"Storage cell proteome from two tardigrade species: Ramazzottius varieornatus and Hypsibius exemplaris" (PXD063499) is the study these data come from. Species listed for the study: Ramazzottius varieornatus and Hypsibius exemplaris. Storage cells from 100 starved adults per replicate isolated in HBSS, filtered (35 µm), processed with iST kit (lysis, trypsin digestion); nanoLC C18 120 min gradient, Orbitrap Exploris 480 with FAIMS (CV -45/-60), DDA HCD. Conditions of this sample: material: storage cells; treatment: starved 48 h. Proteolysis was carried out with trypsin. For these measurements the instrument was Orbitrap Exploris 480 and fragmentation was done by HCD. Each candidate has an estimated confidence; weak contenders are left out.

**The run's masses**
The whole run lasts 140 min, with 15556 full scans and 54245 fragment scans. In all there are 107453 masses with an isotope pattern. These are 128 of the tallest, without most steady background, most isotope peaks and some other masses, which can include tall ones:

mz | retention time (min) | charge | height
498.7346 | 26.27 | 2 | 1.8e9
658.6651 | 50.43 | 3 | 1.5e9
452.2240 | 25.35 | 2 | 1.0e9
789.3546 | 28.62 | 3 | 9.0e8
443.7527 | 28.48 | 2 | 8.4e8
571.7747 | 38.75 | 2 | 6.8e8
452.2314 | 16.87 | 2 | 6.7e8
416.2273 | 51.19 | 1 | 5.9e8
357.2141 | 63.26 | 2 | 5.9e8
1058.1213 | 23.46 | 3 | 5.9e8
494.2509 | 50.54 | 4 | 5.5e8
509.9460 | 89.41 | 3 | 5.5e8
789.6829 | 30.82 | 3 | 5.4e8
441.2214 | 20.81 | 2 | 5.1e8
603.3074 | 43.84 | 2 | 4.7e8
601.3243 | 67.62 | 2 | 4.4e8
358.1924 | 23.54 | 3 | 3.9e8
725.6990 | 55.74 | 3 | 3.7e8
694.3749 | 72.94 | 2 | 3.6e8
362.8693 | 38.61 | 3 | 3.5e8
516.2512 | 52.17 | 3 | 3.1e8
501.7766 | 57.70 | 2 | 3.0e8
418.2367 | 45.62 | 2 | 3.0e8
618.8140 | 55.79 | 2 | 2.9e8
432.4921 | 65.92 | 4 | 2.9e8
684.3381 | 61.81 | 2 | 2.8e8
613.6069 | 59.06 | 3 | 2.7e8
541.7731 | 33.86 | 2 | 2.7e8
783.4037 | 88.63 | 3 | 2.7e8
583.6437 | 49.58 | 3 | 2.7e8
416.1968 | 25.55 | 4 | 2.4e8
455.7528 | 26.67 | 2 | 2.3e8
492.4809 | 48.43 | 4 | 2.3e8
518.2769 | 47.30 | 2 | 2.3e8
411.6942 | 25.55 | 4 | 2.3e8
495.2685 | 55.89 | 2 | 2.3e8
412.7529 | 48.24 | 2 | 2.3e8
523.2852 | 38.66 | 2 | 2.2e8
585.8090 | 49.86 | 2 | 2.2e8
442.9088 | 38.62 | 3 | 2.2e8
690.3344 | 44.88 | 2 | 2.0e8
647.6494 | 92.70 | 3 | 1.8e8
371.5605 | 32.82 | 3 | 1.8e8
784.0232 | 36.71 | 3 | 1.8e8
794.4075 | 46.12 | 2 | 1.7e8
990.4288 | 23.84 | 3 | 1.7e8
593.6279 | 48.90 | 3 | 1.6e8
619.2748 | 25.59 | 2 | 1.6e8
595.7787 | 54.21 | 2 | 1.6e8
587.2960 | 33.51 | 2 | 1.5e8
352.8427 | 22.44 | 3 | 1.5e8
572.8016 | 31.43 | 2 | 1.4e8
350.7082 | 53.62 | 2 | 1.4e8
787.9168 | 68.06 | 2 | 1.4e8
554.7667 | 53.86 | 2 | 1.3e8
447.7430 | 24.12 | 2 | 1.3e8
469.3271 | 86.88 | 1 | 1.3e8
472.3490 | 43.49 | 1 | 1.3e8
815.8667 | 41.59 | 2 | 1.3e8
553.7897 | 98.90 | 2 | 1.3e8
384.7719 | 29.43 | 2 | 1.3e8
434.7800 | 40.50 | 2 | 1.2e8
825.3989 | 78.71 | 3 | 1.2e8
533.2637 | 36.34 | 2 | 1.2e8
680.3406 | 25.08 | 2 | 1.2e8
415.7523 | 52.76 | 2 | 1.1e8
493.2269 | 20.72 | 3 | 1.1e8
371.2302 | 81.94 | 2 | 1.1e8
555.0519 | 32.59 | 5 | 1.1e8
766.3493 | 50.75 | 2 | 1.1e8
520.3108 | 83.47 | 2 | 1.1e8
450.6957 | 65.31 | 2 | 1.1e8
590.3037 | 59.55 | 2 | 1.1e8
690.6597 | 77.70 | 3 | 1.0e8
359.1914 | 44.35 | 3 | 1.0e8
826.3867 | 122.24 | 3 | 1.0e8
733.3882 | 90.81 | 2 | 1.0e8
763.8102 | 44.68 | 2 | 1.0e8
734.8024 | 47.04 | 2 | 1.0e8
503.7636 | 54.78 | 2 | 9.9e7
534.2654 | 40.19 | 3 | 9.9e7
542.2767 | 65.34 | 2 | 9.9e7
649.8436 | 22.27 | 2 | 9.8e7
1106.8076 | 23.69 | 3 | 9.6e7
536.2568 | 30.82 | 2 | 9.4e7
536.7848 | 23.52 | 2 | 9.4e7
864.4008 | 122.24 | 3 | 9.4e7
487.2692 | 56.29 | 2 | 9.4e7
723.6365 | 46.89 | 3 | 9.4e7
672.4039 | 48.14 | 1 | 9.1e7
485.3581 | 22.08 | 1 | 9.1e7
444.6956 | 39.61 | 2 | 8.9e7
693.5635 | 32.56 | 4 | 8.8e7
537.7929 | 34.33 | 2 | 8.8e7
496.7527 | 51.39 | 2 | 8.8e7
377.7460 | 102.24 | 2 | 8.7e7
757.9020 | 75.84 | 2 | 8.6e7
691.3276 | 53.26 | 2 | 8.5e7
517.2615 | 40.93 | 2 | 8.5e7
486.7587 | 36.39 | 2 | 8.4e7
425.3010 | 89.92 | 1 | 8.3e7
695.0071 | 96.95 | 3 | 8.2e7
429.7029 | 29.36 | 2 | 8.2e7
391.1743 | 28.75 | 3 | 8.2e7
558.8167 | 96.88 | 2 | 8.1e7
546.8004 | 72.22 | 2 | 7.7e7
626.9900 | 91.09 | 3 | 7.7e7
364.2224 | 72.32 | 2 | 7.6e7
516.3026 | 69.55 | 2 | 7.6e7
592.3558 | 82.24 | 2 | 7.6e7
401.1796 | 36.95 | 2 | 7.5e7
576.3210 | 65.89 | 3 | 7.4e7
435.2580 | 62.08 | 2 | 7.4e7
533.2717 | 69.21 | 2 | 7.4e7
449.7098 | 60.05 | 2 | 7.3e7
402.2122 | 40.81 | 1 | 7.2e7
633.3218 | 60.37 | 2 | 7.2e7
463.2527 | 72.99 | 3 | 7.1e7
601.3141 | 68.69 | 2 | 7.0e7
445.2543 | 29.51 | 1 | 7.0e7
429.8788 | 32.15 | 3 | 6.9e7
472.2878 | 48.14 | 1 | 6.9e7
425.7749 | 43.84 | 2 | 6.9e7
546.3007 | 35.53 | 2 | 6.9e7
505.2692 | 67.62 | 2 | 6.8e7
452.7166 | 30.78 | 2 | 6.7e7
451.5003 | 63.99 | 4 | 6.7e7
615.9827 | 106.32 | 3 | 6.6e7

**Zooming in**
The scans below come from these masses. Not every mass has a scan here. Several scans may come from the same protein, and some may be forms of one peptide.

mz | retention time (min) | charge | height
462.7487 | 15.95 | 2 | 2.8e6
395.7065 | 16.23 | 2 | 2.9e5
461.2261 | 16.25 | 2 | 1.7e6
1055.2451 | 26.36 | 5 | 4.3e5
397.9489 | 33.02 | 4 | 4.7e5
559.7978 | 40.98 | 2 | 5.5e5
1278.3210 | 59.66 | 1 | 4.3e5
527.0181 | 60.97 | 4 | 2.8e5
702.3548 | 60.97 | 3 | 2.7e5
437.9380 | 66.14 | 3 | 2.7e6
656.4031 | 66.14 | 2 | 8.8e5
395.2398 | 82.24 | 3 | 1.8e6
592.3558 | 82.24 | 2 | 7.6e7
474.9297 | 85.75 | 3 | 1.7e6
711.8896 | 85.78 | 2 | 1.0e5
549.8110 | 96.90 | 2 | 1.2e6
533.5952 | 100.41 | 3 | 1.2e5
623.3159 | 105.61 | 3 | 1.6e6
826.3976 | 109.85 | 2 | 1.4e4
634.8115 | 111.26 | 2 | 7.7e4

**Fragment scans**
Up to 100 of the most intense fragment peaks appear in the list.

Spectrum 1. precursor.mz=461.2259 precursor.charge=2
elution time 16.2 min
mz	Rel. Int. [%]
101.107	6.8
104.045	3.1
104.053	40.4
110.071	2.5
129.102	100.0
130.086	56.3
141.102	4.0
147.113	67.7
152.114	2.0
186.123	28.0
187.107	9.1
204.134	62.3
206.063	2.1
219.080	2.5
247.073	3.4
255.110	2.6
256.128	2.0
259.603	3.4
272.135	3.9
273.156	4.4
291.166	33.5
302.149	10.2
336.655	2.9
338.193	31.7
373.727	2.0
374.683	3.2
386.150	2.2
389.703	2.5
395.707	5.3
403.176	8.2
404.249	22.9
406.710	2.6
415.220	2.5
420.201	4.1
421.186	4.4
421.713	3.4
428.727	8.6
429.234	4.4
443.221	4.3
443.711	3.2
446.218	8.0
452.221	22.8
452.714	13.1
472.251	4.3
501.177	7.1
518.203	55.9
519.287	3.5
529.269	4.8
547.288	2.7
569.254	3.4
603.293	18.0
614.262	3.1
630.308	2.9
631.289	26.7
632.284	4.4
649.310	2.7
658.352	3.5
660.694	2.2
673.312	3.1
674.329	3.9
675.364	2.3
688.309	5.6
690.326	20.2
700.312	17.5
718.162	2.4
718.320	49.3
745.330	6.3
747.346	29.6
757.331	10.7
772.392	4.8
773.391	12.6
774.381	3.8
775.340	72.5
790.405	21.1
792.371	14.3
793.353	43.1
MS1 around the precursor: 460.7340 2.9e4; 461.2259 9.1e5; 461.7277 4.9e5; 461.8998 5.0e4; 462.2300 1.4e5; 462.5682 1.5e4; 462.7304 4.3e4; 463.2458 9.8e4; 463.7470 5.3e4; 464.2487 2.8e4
Hits:
1. MDRDLSGK (firm)
Identified fragments: 101.11 Imm-K, 104.05 Imm-M, 129.10 y1-H2O, 130.09 y1-NH3, 147.11 y1, 186.12 y2-H2O, 187.11 y2-NH3, 204.13 y2, 219.08 a2, 247.07 b2, 259.60 b4^2, 272.14 int DR, 273.16 y3-H2O, 291.17 y3, 338.19 y6^2, 386.15 b3-NH3, 395.71 y7^2, 403.18 b3, 404.25 y4, 452.22 precursor-H2O^2, 452.71 precursor-NH3^2, 472.25 int RDLS, 501.18 b4-NH3, 518.20 b4, 603.29 a5, 614.26 b5-NH3, 631.29 b5, 658.35 y6-NH3, 690.33 a6, 700.31 b6-H2O, 718.32 b6, 747.35 a7, 757.33 b7-H2O, 772.39 y7-H2O, 775.34 b7, 790.41 y7

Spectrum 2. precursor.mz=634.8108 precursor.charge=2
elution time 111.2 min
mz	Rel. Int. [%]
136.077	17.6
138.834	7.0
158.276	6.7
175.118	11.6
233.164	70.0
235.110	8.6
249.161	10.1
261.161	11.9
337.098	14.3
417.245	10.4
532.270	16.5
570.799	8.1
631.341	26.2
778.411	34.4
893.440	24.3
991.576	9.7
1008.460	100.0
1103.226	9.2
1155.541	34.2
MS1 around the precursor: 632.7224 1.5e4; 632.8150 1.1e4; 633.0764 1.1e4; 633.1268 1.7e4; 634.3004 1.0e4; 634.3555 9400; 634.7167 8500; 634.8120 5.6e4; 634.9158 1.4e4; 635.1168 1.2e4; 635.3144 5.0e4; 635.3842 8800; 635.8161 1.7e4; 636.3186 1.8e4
Hits:
1. LFDDFVDELR (firm)
Identified fragments: 175.12 y1, 233.16 a2, 261.16 b2, 417.25 y3, 532.27 y4, 631.34 y5, 778.41 y6, 893.44 y7, 1008.46 y8, 1155.54 y9

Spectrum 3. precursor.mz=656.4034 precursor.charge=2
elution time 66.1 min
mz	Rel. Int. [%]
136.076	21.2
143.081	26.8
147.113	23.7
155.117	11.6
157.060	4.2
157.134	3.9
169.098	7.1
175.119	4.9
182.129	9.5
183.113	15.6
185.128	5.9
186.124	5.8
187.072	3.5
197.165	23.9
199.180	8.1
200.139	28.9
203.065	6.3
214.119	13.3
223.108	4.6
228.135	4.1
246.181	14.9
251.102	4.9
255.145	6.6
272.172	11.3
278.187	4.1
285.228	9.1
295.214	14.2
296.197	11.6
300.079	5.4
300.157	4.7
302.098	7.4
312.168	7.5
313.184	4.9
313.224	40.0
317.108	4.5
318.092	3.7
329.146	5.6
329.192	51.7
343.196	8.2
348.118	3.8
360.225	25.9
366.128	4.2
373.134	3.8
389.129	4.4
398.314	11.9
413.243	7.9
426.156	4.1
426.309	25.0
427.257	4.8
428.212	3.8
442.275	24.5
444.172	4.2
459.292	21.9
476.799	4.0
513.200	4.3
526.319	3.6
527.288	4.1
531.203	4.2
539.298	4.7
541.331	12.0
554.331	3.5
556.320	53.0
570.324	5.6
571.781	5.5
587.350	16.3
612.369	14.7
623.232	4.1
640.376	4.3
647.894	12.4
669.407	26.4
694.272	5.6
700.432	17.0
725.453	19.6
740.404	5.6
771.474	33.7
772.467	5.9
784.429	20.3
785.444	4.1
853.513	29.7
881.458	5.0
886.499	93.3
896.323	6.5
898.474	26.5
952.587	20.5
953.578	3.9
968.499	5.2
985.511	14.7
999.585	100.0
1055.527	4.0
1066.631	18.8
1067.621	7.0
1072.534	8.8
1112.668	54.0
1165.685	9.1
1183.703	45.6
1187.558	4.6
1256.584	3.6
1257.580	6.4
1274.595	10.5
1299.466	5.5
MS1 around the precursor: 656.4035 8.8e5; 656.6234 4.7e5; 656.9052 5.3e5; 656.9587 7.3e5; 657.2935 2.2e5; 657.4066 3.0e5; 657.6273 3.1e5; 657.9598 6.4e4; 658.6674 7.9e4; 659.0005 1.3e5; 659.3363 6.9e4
Hits:
1. KAIIDALQVNVK (firm)
Identified fragments: 147.11 y1, 157.13 int AI-CO, 182.13 b2-H2O, 183.11 b2-NH3, 185.13 int AI, 187.07 int DA, 200.14 b2, 228.14 int QV, 246.18 y2, 285.23 a3, 295.21 b3-H2O, 296.20 b3-NH3, 300.16 int IDA, 313.22 b3, 343.20 y3-NH3, 360.23 y3, 398.31 a4, 426.31 b4, 427.26 b8^2, 428.21 int DALQ, 459.29 y4, 476.80 b9^2, 541.33 b5, 570.32 y5-NH3, 587.35 y5, 612.37 b6, 647.89 precursor-NH3^2, 700.43 y6, 725.45 b7, 771.47 y7, 853.51 b8, 886.50 y8, 952.59 b9, 999.59 y9, 1066.63 b10, 1112.67 y10, 1165.69 b11, 1183.70 y11
Looks chimeric with: AAADDSYSDSSNDLNIGPR [z=3] - 143.08 b2, 175.12 y1, 214.12 b3, 272.17 y2, 329.15 b4, 329.19 y3, 442.28 y4, 444.17 b5, 531.20 b6, 556.32 y5, 669.41 y6, 694.27 b7, 784.43 y7, 896.32 b9, 898.47 y8, 985.51 y9, 1072.53 y10, 1187.56 y11, 1274.60 y12, 1299.47 b13

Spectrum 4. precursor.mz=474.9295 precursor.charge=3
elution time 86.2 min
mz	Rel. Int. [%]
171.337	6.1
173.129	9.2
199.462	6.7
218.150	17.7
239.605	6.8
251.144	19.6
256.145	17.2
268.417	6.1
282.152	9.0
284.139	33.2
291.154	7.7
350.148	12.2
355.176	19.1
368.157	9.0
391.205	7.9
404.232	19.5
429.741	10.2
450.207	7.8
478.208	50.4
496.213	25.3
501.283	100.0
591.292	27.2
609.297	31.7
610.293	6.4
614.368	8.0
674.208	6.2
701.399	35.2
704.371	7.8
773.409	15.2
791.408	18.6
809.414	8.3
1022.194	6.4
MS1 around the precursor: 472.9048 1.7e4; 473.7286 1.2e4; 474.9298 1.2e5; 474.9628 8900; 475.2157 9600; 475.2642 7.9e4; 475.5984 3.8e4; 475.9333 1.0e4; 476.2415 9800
Hits:
1. ETHQLLSLPWAK (firm)
Identified fragments: 218.15 y2, 239.61 b4-H2O^2, 251.14 y4^2, 256.15 int PW-CO, 284.14 int PW, 350.15 b3-H2O, 355.18 int PWA, 368.16 b3, 404.23 y3, 478.21 b4-H2O, 496.21 b4, 501.28 y4, 591.29 b5-H2O, 609.30 b5, 614.37 y5, 701.40 y6, 704.37 b6-H2O, 791.41 b7-H2O, 809.41 b7

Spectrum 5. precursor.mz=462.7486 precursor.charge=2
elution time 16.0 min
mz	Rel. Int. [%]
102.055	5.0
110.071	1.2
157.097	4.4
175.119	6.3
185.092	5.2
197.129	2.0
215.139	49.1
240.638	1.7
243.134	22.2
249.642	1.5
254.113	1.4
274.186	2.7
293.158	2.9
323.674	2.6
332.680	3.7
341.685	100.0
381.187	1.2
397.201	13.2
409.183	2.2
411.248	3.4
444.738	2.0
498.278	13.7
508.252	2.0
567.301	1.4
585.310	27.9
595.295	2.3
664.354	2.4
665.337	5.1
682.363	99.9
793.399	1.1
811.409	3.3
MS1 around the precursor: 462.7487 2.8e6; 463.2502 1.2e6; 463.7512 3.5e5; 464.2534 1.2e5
Hits:
1. LEPSSHVR (firm)
Identified fragments: 102.06 Imm-E, 110.07 Imm-H, 157.10 int PS-CO, 175.12 y1, 185.09 int PS, 215.14 a2, 240.64 y4-H2O^2, 243.13 b2, 249.64 y4^2, 274.19 y2, 293.16 y5^2, 332.68 y6-H2O^2, 341.69 y6^2, 397.20 y7-H2O^2, 409.18 int PSSH, 411.25 y3, 498.28 y4, 508.25 int PSSHV, 567.30 y5-H2O, 585.31 y5, 664.35 y6-H2O, 665.34 y6-NH3, 682.36 y6, 793.40 y7-H2O, 811.41 y7

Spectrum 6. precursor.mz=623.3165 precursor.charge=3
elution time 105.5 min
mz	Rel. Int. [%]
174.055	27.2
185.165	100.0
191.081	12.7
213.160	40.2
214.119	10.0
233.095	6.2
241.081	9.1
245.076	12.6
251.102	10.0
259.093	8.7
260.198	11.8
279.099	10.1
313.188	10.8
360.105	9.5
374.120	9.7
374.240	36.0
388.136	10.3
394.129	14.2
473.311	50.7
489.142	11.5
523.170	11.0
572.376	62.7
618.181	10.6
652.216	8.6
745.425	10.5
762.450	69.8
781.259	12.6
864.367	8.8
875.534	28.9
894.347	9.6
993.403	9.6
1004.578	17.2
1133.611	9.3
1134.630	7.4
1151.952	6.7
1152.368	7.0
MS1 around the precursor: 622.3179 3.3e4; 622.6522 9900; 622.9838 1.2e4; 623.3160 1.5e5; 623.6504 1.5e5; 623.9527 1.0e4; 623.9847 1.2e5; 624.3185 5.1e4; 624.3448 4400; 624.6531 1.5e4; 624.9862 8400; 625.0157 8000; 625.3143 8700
Hits:
1. VIYDDEEEIW(+3.99)VVNLK (good)
Identified fragments: 185.17 a2, 213.16 b2, 214.12 int VN, 241.08 int EE-H2O, 245.08 int DE, 251.10 int YD-CO, 259.09 int EE, 260.20 y2, 279.10 int YD, 313.19 int VVN, 360.11 int DDE, 374.12 int DEE, 374.24 y3, 388.14 int EEE, 473.31 y4, 523.17 int YDDE, 572.38 y5, 745.43 y6-NH3, 762.45 y6, 864.37 b7, 875.53 y7, 993.40 b8, 1004.58 y8, 1133.61 y9

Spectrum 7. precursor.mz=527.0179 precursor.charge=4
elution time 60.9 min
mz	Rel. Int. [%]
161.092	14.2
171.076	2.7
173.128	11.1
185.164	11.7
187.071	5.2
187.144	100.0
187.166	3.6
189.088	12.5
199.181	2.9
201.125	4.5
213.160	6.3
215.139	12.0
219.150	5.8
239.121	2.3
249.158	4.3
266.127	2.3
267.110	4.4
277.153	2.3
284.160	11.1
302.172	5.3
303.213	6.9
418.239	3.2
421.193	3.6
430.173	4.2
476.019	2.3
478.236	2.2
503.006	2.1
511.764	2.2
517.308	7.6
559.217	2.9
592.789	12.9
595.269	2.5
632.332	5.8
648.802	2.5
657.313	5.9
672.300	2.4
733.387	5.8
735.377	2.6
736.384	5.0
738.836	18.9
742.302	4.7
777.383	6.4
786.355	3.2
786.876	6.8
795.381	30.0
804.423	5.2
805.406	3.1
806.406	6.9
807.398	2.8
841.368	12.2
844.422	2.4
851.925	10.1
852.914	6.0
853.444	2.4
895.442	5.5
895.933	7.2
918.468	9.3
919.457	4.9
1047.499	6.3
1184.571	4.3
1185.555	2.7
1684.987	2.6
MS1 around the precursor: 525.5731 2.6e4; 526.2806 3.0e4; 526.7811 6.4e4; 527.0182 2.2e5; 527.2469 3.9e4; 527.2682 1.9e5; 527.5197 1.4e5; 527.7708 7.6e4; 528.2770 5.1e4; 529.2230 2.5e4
Hits:
1. TITSILYEHENATDVDRK (firm)
Identified fragments: 161.09 int TS-CO, 171.08 int TS-H2O, 173.13 int SI-CO, 187.14 a2, 189.09 int TS, 201.13 int SI, 215.14 b2, 249.16 int LY-CO, 267.11 int EH, 277.15 int LY, 284.16 int ITS-H2O, 302.17 int ITS, 303.21 y2, 418.24 y3, 430.17 int YEH, 517.31 y4, 559.22 int YEHE, 592.79 y10^2, 632.33 y5, 648.80 y11-NH3^2, 657.31 y11^2, 733.39 y6, 738.84 y12^2, 786.36 b14-NH3^2, 786.88 y13-NH3^2, 795.38 y13^2, 804.42 y7, 844.42 b15^2, 851.93 y14^2, 895.44 y15^2, 918.47 y8, 1047.50 y9, 1184.57 y10

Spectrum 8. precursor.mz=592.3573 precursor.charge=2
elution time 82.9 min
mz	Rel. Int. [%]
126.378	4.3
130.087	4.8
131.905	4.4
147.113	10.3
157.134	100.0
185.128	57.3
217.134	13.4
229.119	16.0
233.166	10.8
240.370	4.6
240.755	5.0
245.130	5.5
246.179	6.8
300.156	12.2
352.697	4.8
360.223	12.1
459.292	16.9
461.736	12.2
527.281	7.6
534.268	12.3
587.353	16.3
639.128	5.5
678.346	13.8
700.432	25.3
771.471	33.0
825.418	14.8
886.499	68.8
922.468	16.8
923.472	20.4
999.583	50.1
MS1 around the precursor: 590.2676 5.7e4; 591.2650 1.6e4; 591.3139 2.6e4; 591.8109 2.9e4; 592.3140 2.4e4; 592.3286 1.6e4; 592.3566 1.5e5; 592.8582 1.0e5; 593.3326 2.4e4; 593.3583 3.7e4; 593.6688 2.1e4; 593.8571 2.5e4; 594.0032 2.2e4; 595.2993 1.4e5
Against scan 3, the neutral mass is about 128.09 Da lighter. The peaks in common include scan 3's y2, y3, y4, y5, y6, y7, y8 and y9. Shifted by that mass: that scan's b3 to 185.13 (b2 here).
Hits:
1. AIIDALQVNVK (firm)
Identified fragments: 130.09 y1-NH3, 147.11 y1, 157.13 a2, 185.13 b2, 229.12 int ID, 246.18 y2, 300.16 int IDA, 360.22 y3, 459.29 y4, 587.35 y5, 700.43 y6, 771.47 y7, 886.50 y8, 999.58 y9

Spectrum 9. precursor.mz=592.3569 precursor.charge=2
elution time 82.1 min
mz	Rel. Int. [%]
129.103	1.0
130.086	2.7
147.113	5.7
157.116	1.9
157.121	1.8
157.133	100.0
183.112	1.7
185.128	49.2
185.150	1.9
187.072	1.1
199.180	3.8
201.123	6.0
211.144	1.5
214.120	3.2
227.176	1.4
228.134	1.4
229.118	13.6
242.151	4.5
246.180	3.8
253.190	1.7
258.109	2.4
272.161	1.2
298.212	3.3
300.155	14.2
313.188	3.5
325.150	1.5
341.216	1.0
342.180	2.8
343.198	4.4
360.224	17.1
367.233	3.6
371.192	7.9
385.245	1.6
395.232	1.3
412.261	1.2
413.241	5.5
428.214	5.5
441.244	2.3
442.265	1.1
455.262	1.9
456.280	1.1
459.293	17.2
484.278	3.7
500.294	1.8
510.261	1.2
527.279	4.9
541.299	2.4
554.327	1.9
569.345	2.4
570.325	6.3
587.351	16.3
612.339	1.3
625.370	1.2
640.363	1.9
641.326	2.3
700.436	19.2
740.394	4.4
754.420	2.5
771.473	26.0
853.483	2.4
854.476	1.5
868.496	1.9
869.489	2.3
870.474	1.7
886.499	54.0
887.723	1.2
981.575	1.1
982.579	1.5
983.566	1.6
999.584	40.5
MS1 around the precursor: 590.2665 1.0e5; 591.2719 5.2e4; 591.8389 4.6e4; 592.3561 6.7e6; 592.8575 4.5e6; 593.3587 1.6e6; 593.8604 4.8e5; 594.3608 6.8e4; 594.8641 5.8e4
Same precursor as scan 8. Recurring here: scan 8's y2, y3, y4, y5, y6, y7, y8 and y9.
Hits:
1. AIIDALQVNVK (firm)
Identified fragments: 129.10 y1-H2O, 130.09 y1-NH3, 147.11 y1, 157.13 a2, 185.13 b2, 187.07 int DA, 199.18 int II-CO, 201.12 int ID-CO, 214.12 int VN, 227.18 int II, 228.13 int QV, 229.12 int ID, 242.15 int LQ, 246.18 y2, 298.21 b3, 300.16 int IDA, 313.19 int ALQ, 341.22 int LQV, 342.18 int QVN, 343.20 y3-NH3, 360.22 y3, 385.25 a4, 395.23 b4-H2O, 413.24 b4, 428.21 int DALQ, 441.24 int QVNV, 442.27 y4-NH3, 455.26 int LQVN, 456.28 a5, 459.29 y4, 484.28 b5, 500.29 y9^2, 570.33 y5-NH3, 587.35 y5, 700.44 y6, 771.47 y7, 868.50 y8-H2O, 886.50 y8, 981.58 y9-H2O, 999.58 y9

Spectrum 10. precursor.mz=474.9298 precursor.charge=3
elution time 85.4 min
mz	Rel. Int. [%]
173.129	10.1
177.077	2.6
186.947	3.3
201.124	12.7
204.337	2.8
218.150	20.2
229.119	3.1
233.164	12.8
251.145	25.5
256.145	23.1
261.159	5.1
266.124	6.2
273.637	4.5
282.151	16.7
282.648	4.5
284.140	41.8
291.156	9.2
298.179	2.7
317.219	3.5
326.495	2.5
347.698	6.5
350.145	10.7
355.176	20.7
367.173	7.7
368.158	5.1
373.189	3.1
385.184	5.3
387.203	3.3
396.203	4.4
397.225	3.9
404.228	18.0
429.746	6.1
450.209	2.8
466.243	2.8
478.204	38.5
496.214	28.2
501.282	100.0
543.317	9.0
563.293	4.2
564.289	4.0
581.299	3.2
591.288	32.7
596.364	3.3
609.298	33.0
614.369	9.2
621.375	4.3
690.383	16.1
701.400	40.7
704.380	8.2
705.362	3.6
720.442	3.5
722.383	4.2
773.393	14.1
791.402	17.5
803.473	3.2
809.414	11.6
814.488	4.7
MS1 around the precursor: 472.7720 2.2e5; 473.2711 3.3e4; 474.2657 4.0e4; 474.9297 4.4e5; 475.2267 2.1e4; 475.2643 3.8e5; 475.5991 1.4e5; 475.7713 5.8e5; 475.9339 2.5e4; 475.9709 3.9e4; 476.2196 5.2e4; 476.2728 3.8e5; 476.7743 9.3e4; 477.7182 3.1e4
Same precursor as scan 4. The peaks in common include that scan's b5, b7, y2, y3, y4, y4^2, y5 and y6.
Hits:
1. ETHQLLSLPWAK (firm)
Identified fragments: 201.12 y2-NH3, 218.15 y2, 251.15 y4^2, 256.15 int PW-CO, 266.12 int HQ, 284.14 int PW, 298.18 int SLP, 350.15 b3-H2O, 355.18 int PWA, 367.17 int THQ, 368.16 b3, 387.20 y3-NH3, 396.20 b7-H2O^2, 397.23 int LPW, 404.23 y3, 478.20 b4-H2O, 496.21 b4, 501.28 y4, 591.29 b5-H2O, 609.30 b5, 614.37 y5, 701.40 y6, 704.38 b6-H2O, 705.36 b6-NH3, 722.38 b6, 791.40 b7-H2O, 809.41 b7, 814.49 y7

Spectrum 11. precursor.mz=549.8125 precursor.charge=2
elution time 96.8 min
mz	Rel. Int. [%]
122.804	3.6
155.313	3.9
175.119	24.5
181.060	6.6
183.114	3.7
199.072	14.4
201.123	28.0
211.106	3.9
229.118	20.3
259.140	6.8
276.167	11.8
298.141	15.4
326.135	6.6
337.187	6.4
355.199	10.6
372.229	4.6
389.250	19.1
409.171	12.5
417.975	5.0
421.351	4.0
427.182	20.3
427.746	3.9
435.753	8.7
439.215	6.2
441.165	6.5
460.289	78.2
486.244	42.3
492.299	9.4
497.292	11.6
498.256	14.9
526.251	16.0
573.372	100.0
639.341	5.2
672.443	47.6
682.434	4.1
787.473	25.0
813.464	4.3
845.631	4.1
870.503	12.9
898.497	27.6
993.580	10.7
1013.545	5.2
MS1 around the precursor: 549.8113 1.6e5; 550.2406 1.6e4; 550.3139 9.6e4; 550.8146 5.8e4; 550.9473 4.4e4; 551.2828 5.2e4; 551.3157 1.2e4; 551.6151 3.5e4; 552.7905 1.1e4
Hits:
1. DLT(-18.01)DVIAITR (good)
Identified fragments: 175.12 y1, 181.06 int T(-18.01)D-H2O, 199.07 int T(-18.01)D, 201.12 a2, 211.11 b2-H2O, 229.12 b2, 259.14 y2-NH3, 276.17 y2, 298.14 int T(-18.01)DV, 372.23 y3-NH3, 389.25 y3, 409.17 b4-H2O, 427.18 b4, 435.75 y8^2, 460.29 y4, 492.30 y9^2, 498.26 a5, 526.25 b5, 573.37 y5, 639.34 b6, 672.44 y6, 787.47 y7, 870.50 y8

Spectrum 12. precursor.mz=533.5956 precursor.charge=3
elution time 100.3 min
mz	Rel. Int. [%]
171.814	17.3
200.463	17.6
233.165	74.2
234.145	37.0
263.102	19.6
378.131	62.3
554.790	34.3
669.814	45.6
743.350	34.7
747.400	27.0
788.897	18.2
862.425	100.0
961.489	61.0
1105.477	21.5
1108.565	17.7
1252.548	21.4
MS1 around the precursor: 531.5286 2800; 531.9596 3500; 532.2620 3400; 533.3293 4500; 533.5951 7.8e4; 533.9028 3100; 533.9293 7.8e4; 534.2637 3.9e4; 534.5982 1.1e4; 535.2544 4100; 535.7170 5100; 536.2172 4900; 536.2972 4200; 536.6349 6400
Against scan 2, this peptide measures about 330.16 Da heavier. Moved by the same mass: scan 2's y3 to 747.40 (y6 here), y4 to 862.43 (y7 here), y5 to 961.49 (y8 here), y6 to 1108.57 (y9 here).
Hits:
1. LFDDFVDELRDSK (firm)
Identified fragments: 233.17 a2, 234.15 y2, 263.10 int FD, 378.13 int FDD, 554.79 y9^2, 669.81 y11^2, 743.35 y12^2, 747.40 y6, 862.43 y7, 961.49 y8, 1108.57 y9

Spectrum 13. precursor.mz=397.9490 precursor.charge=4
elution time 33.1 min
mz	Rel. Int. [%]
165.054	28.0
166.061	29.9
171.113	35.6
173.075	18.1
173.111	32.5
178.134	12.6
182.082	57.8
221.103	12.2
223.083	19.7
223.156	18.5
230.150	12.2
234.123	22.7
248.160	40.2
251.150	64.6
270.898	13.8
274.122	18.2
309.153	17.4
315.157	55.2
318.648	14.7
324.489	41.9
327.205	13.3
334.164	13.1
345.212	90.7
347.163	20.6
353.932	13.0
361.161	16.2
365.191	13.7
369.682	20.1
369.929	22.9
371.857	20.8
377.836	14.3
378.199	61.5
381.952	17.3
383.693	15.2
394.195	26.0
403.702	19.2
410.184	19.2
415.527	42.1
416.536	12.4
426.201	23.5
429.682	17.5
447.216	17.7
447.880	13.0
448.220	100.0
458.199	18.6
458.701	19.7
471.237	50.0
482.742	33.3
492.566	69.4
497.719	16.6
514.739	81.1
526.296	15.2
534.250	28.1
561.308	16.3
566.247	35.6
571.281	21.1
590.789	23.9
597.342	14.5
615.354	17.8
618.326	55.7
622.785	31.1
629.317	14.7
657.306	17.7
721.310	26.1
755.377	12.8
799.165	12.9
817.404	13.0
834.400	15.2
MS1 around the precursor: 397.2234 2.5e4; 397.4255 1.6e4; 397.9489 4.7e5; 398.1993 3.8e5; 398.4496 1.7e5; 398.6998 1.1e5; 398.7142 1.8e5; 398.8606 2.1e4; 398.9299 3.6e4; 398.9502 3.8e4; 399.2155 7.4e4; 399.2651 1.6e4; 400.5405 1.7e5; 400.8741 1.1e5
Hits:
1. LHM(+15.99)EHGIHGLCPTK (good)
Identified fragments: 171.11 int GI, 173.11 y3^2, 223.16 a2, 230.15 y2-H2O, 248.16 y2, 251.15 b2, 274.12 int GLC, 324.49 b8^3, 327.21 y3-H2O, 345.21 y3, 361.16 b6^2, 365.19 int GIHG, 369.68 y7-NH3^2, 378.20 y7^2, 381.95 precursor-CH4SO^4, 415.53 b11^3, 447.88 b12^3, 448.22 y4, 492.57 y13^3, 514.74 b9^2, 561.31 y5, 571.28 b10^2, 618.33 y6, 622.79 b11^2, 657.31 b6-CH4SO, 721.31 b6, 755.38 y7, 834.40 b7

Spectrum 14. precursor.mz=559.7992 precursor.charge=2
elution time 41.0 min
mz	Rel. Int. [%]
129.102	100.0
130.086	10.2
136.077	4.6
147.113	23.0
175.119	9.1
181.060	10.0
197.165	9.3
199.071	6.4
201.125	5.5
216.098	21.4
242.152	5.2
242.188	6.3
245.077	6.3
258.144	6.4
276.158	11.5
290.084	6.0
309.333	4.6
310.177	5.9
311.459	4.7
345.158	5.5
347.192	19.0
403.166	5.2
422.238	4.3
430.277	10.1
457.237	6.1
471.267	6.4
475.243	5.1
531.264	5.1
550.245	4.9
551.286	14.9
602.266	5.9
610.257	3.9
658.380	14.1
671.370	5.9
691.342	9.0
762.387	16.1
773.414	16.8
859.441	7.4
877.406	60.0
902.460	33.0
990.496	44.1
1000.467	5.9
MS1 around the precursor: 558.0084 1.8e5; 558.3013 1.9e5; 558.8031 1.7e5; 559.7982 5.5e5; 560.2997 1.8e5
Hits:
1. KLDACIQAEK (firm)
Identified fragments: 129.10 y1-H2O, 130.09 y1-NH3, 147.11 y1, 242.15 int IQ, 242.19 b2, 258.14 y2-H2O, 276.16 y2, 345.16 int CIQ, 347.19 y3, 403.17 int LDAC, 457.24 y4-H2O, 475.24 y4, 531.26 b5, 551.29 precursor-NH3^2, 691.34 y6, 762.39 y7, 877.41 y8, 990.50 y9

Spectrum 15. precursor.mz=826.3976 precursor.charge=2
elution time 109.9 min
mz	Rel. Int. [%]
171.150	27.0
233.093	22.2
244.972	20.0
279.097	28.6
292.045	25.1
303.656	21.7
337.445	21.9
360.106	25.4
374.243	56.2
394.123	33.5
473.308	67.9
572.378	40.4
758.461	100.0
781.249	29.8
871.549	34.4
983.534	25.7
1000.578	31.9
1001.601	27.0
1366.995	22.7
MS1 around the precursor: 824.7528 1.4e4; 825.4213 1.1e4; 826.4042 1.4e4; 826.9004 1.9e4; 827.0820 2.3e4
Against scan 6, the neutral mass is about 216.15 Da lighter. Recurring here: that scan's y3, y4 and y5.
Hits:
1. YDDEEEIWVVNLK (firm)
Identified fragments: 279.10 b2, 360.11 int DDE, 374.24 y3, 394.12 b3, 473.31 y4, 572.38 y5, 758.46 y6, 781.25 b6, 871.55 y7, 1000.58 y8

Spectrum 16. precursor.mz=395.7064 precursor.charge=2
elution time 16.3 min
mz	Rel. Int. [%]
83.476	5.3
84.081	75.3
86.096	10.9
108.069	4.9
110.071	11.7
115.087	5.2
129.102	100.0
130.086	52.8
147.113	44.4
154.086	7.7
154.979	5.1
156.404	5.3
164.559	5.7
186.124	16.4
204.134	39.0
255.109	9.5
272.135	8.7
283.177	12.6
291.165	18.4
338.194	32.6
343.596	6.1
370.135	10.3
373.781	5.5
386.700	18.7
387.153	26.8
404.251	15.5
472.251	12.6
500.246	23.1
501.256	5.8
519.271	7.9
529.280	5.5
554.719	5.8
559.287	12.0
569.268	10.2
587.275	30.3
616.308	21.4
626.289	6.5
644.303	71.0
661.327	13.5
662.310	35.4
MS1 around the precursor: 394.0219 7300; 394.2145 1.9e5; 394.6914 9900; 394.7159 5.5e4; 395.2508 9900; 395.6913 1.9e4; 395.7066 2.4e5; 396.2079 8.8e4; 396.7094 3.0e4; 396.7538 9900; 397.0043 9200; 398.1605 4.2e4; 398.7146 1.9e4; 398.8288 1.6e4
Against scan 1, the neutral mass is about 131.04 Da lighter. The two peak together, so the shorter may have broken off the longer in the ion source. Shared peaks include that scan's y1, y2, y3, y4 and y6^2. Moved by the same mass: that scan's b3 to 272.14 (b2 here), b5 to 500.25 (b4 here), b6 to 587.28 (b5 here), b7 to 644.30 (b6 here).
Hits:
1. DRDLSGK (firm)
Identified fragments: 84.08 Imm-K-NH3, 86.10 Imm-L/I, 129.10 y1-H2O, 130.09 y1-NH3, 147.11 y1, 186.12 y2-H2O, 204.13 y2, 255.11 b2-NH3, 272.14 b2, 291.17 y3, 338.19 y6^2, 370.14 b3-NH3, 386.70 precursor-H2O^2, 404.25 y4, 472.25 a4, 500.25 b4, 519.27 y5, 559.29 a5, 569.27 b5-H2O, 587.28 b5, 616.31 a6, 626.29 b6-H2O, 644.30 b6

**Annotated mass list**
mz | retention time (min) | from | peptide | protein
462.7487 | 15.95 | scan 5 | LEPSSHVR | Vitellogenin domain-containing protein (A0A1D1UL60)
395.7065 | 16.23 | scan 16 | DRDLSGK | Vitellogenin domain-containing protein (A0A1D1UL60)
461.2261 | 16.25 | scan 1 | MDRDLSGK | Vitellogenin domain-containing protein (A0A1D1UL60)
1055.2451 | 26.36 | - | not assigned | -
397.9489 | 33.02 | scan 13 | LHM(+15.99)EHGIHGLCPTK | Vitellogenin domain-containing protein (A0A1D1UL60)
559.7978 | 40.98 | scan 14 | KLDACIQAEK | Vitellogenin domain-containing protein (A0A1D1UL60)
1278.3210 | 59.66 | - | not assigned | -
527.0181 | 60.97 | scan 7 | TITSILYEHENATDVDRK | Vitellogenin domain-containing protein (A0A1D1UL60)
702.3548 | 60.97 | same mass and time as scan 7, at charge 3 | TITSILYEHENATDVDRK | Vitellogenin domain-containing protein (A0A1D1UL60)
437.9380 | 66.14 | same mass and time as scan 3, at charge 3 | KAIIDALQVNVK | Vitellogenin domain-containing protein (A0A1D1UL60)
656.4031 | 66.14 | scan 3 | KAIIDALQVNVK | Vitellogenin domain-containing protein (A0A1D1UL60)
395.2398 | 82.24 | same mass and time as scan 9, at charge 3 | AIIDALQVNVK | Vitellogenin domain-containing protein (A0A1D1UL60)
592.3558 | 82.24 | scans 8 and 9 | AIIDALQVNVK | Vitellogenin domain-containing protein (A0A1D1UL60)
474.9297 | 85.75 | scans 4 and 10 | ETHQLLSLPWAK | Vitellogenin domain-containing protein (A0A1D1UL60)
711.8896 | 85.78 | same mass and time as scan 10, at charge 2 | ETHQLLSLPWAK | Vitellogenin domain-containing protein (A0A1D1UL60)
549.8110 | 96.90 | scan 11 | DLT(-18.01)DVIAITR | Vitellogenin domain-containing protein (A0A1D1UL60)
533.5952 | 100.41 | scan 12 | LFDDFVDELRDSK | Vitellogenin domain-containing protein (A0A1D1UL60)
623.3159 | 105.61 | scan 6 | VIYDDEEEIW(+3.99)VVNLK | Vitellogenin domain-containing protein (A0A1D1UL60)
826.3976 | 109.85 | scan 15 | YDDEEEIWVVNLK | Vitellogenin domain-containing protein (A0A1D1UL60)
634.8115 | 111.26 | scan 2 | LFDDFVDELR | Vitellogenin domain-containing protein (A0A1D1UL60)

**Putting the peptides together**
- Scans 1, 2, 3, 4, 5, 6, 7, 8, 9, 10, 11, 12, 13, 14, 15 and 16: 14 peptides of Vitellogenin domain-containing protein (RvY_01091-1, A0A1D1UL60). These scans cover residues 168-194, 204-217, 231-240, 271-278, 284-295, 320-345 and 373-395 of its 3233 residues.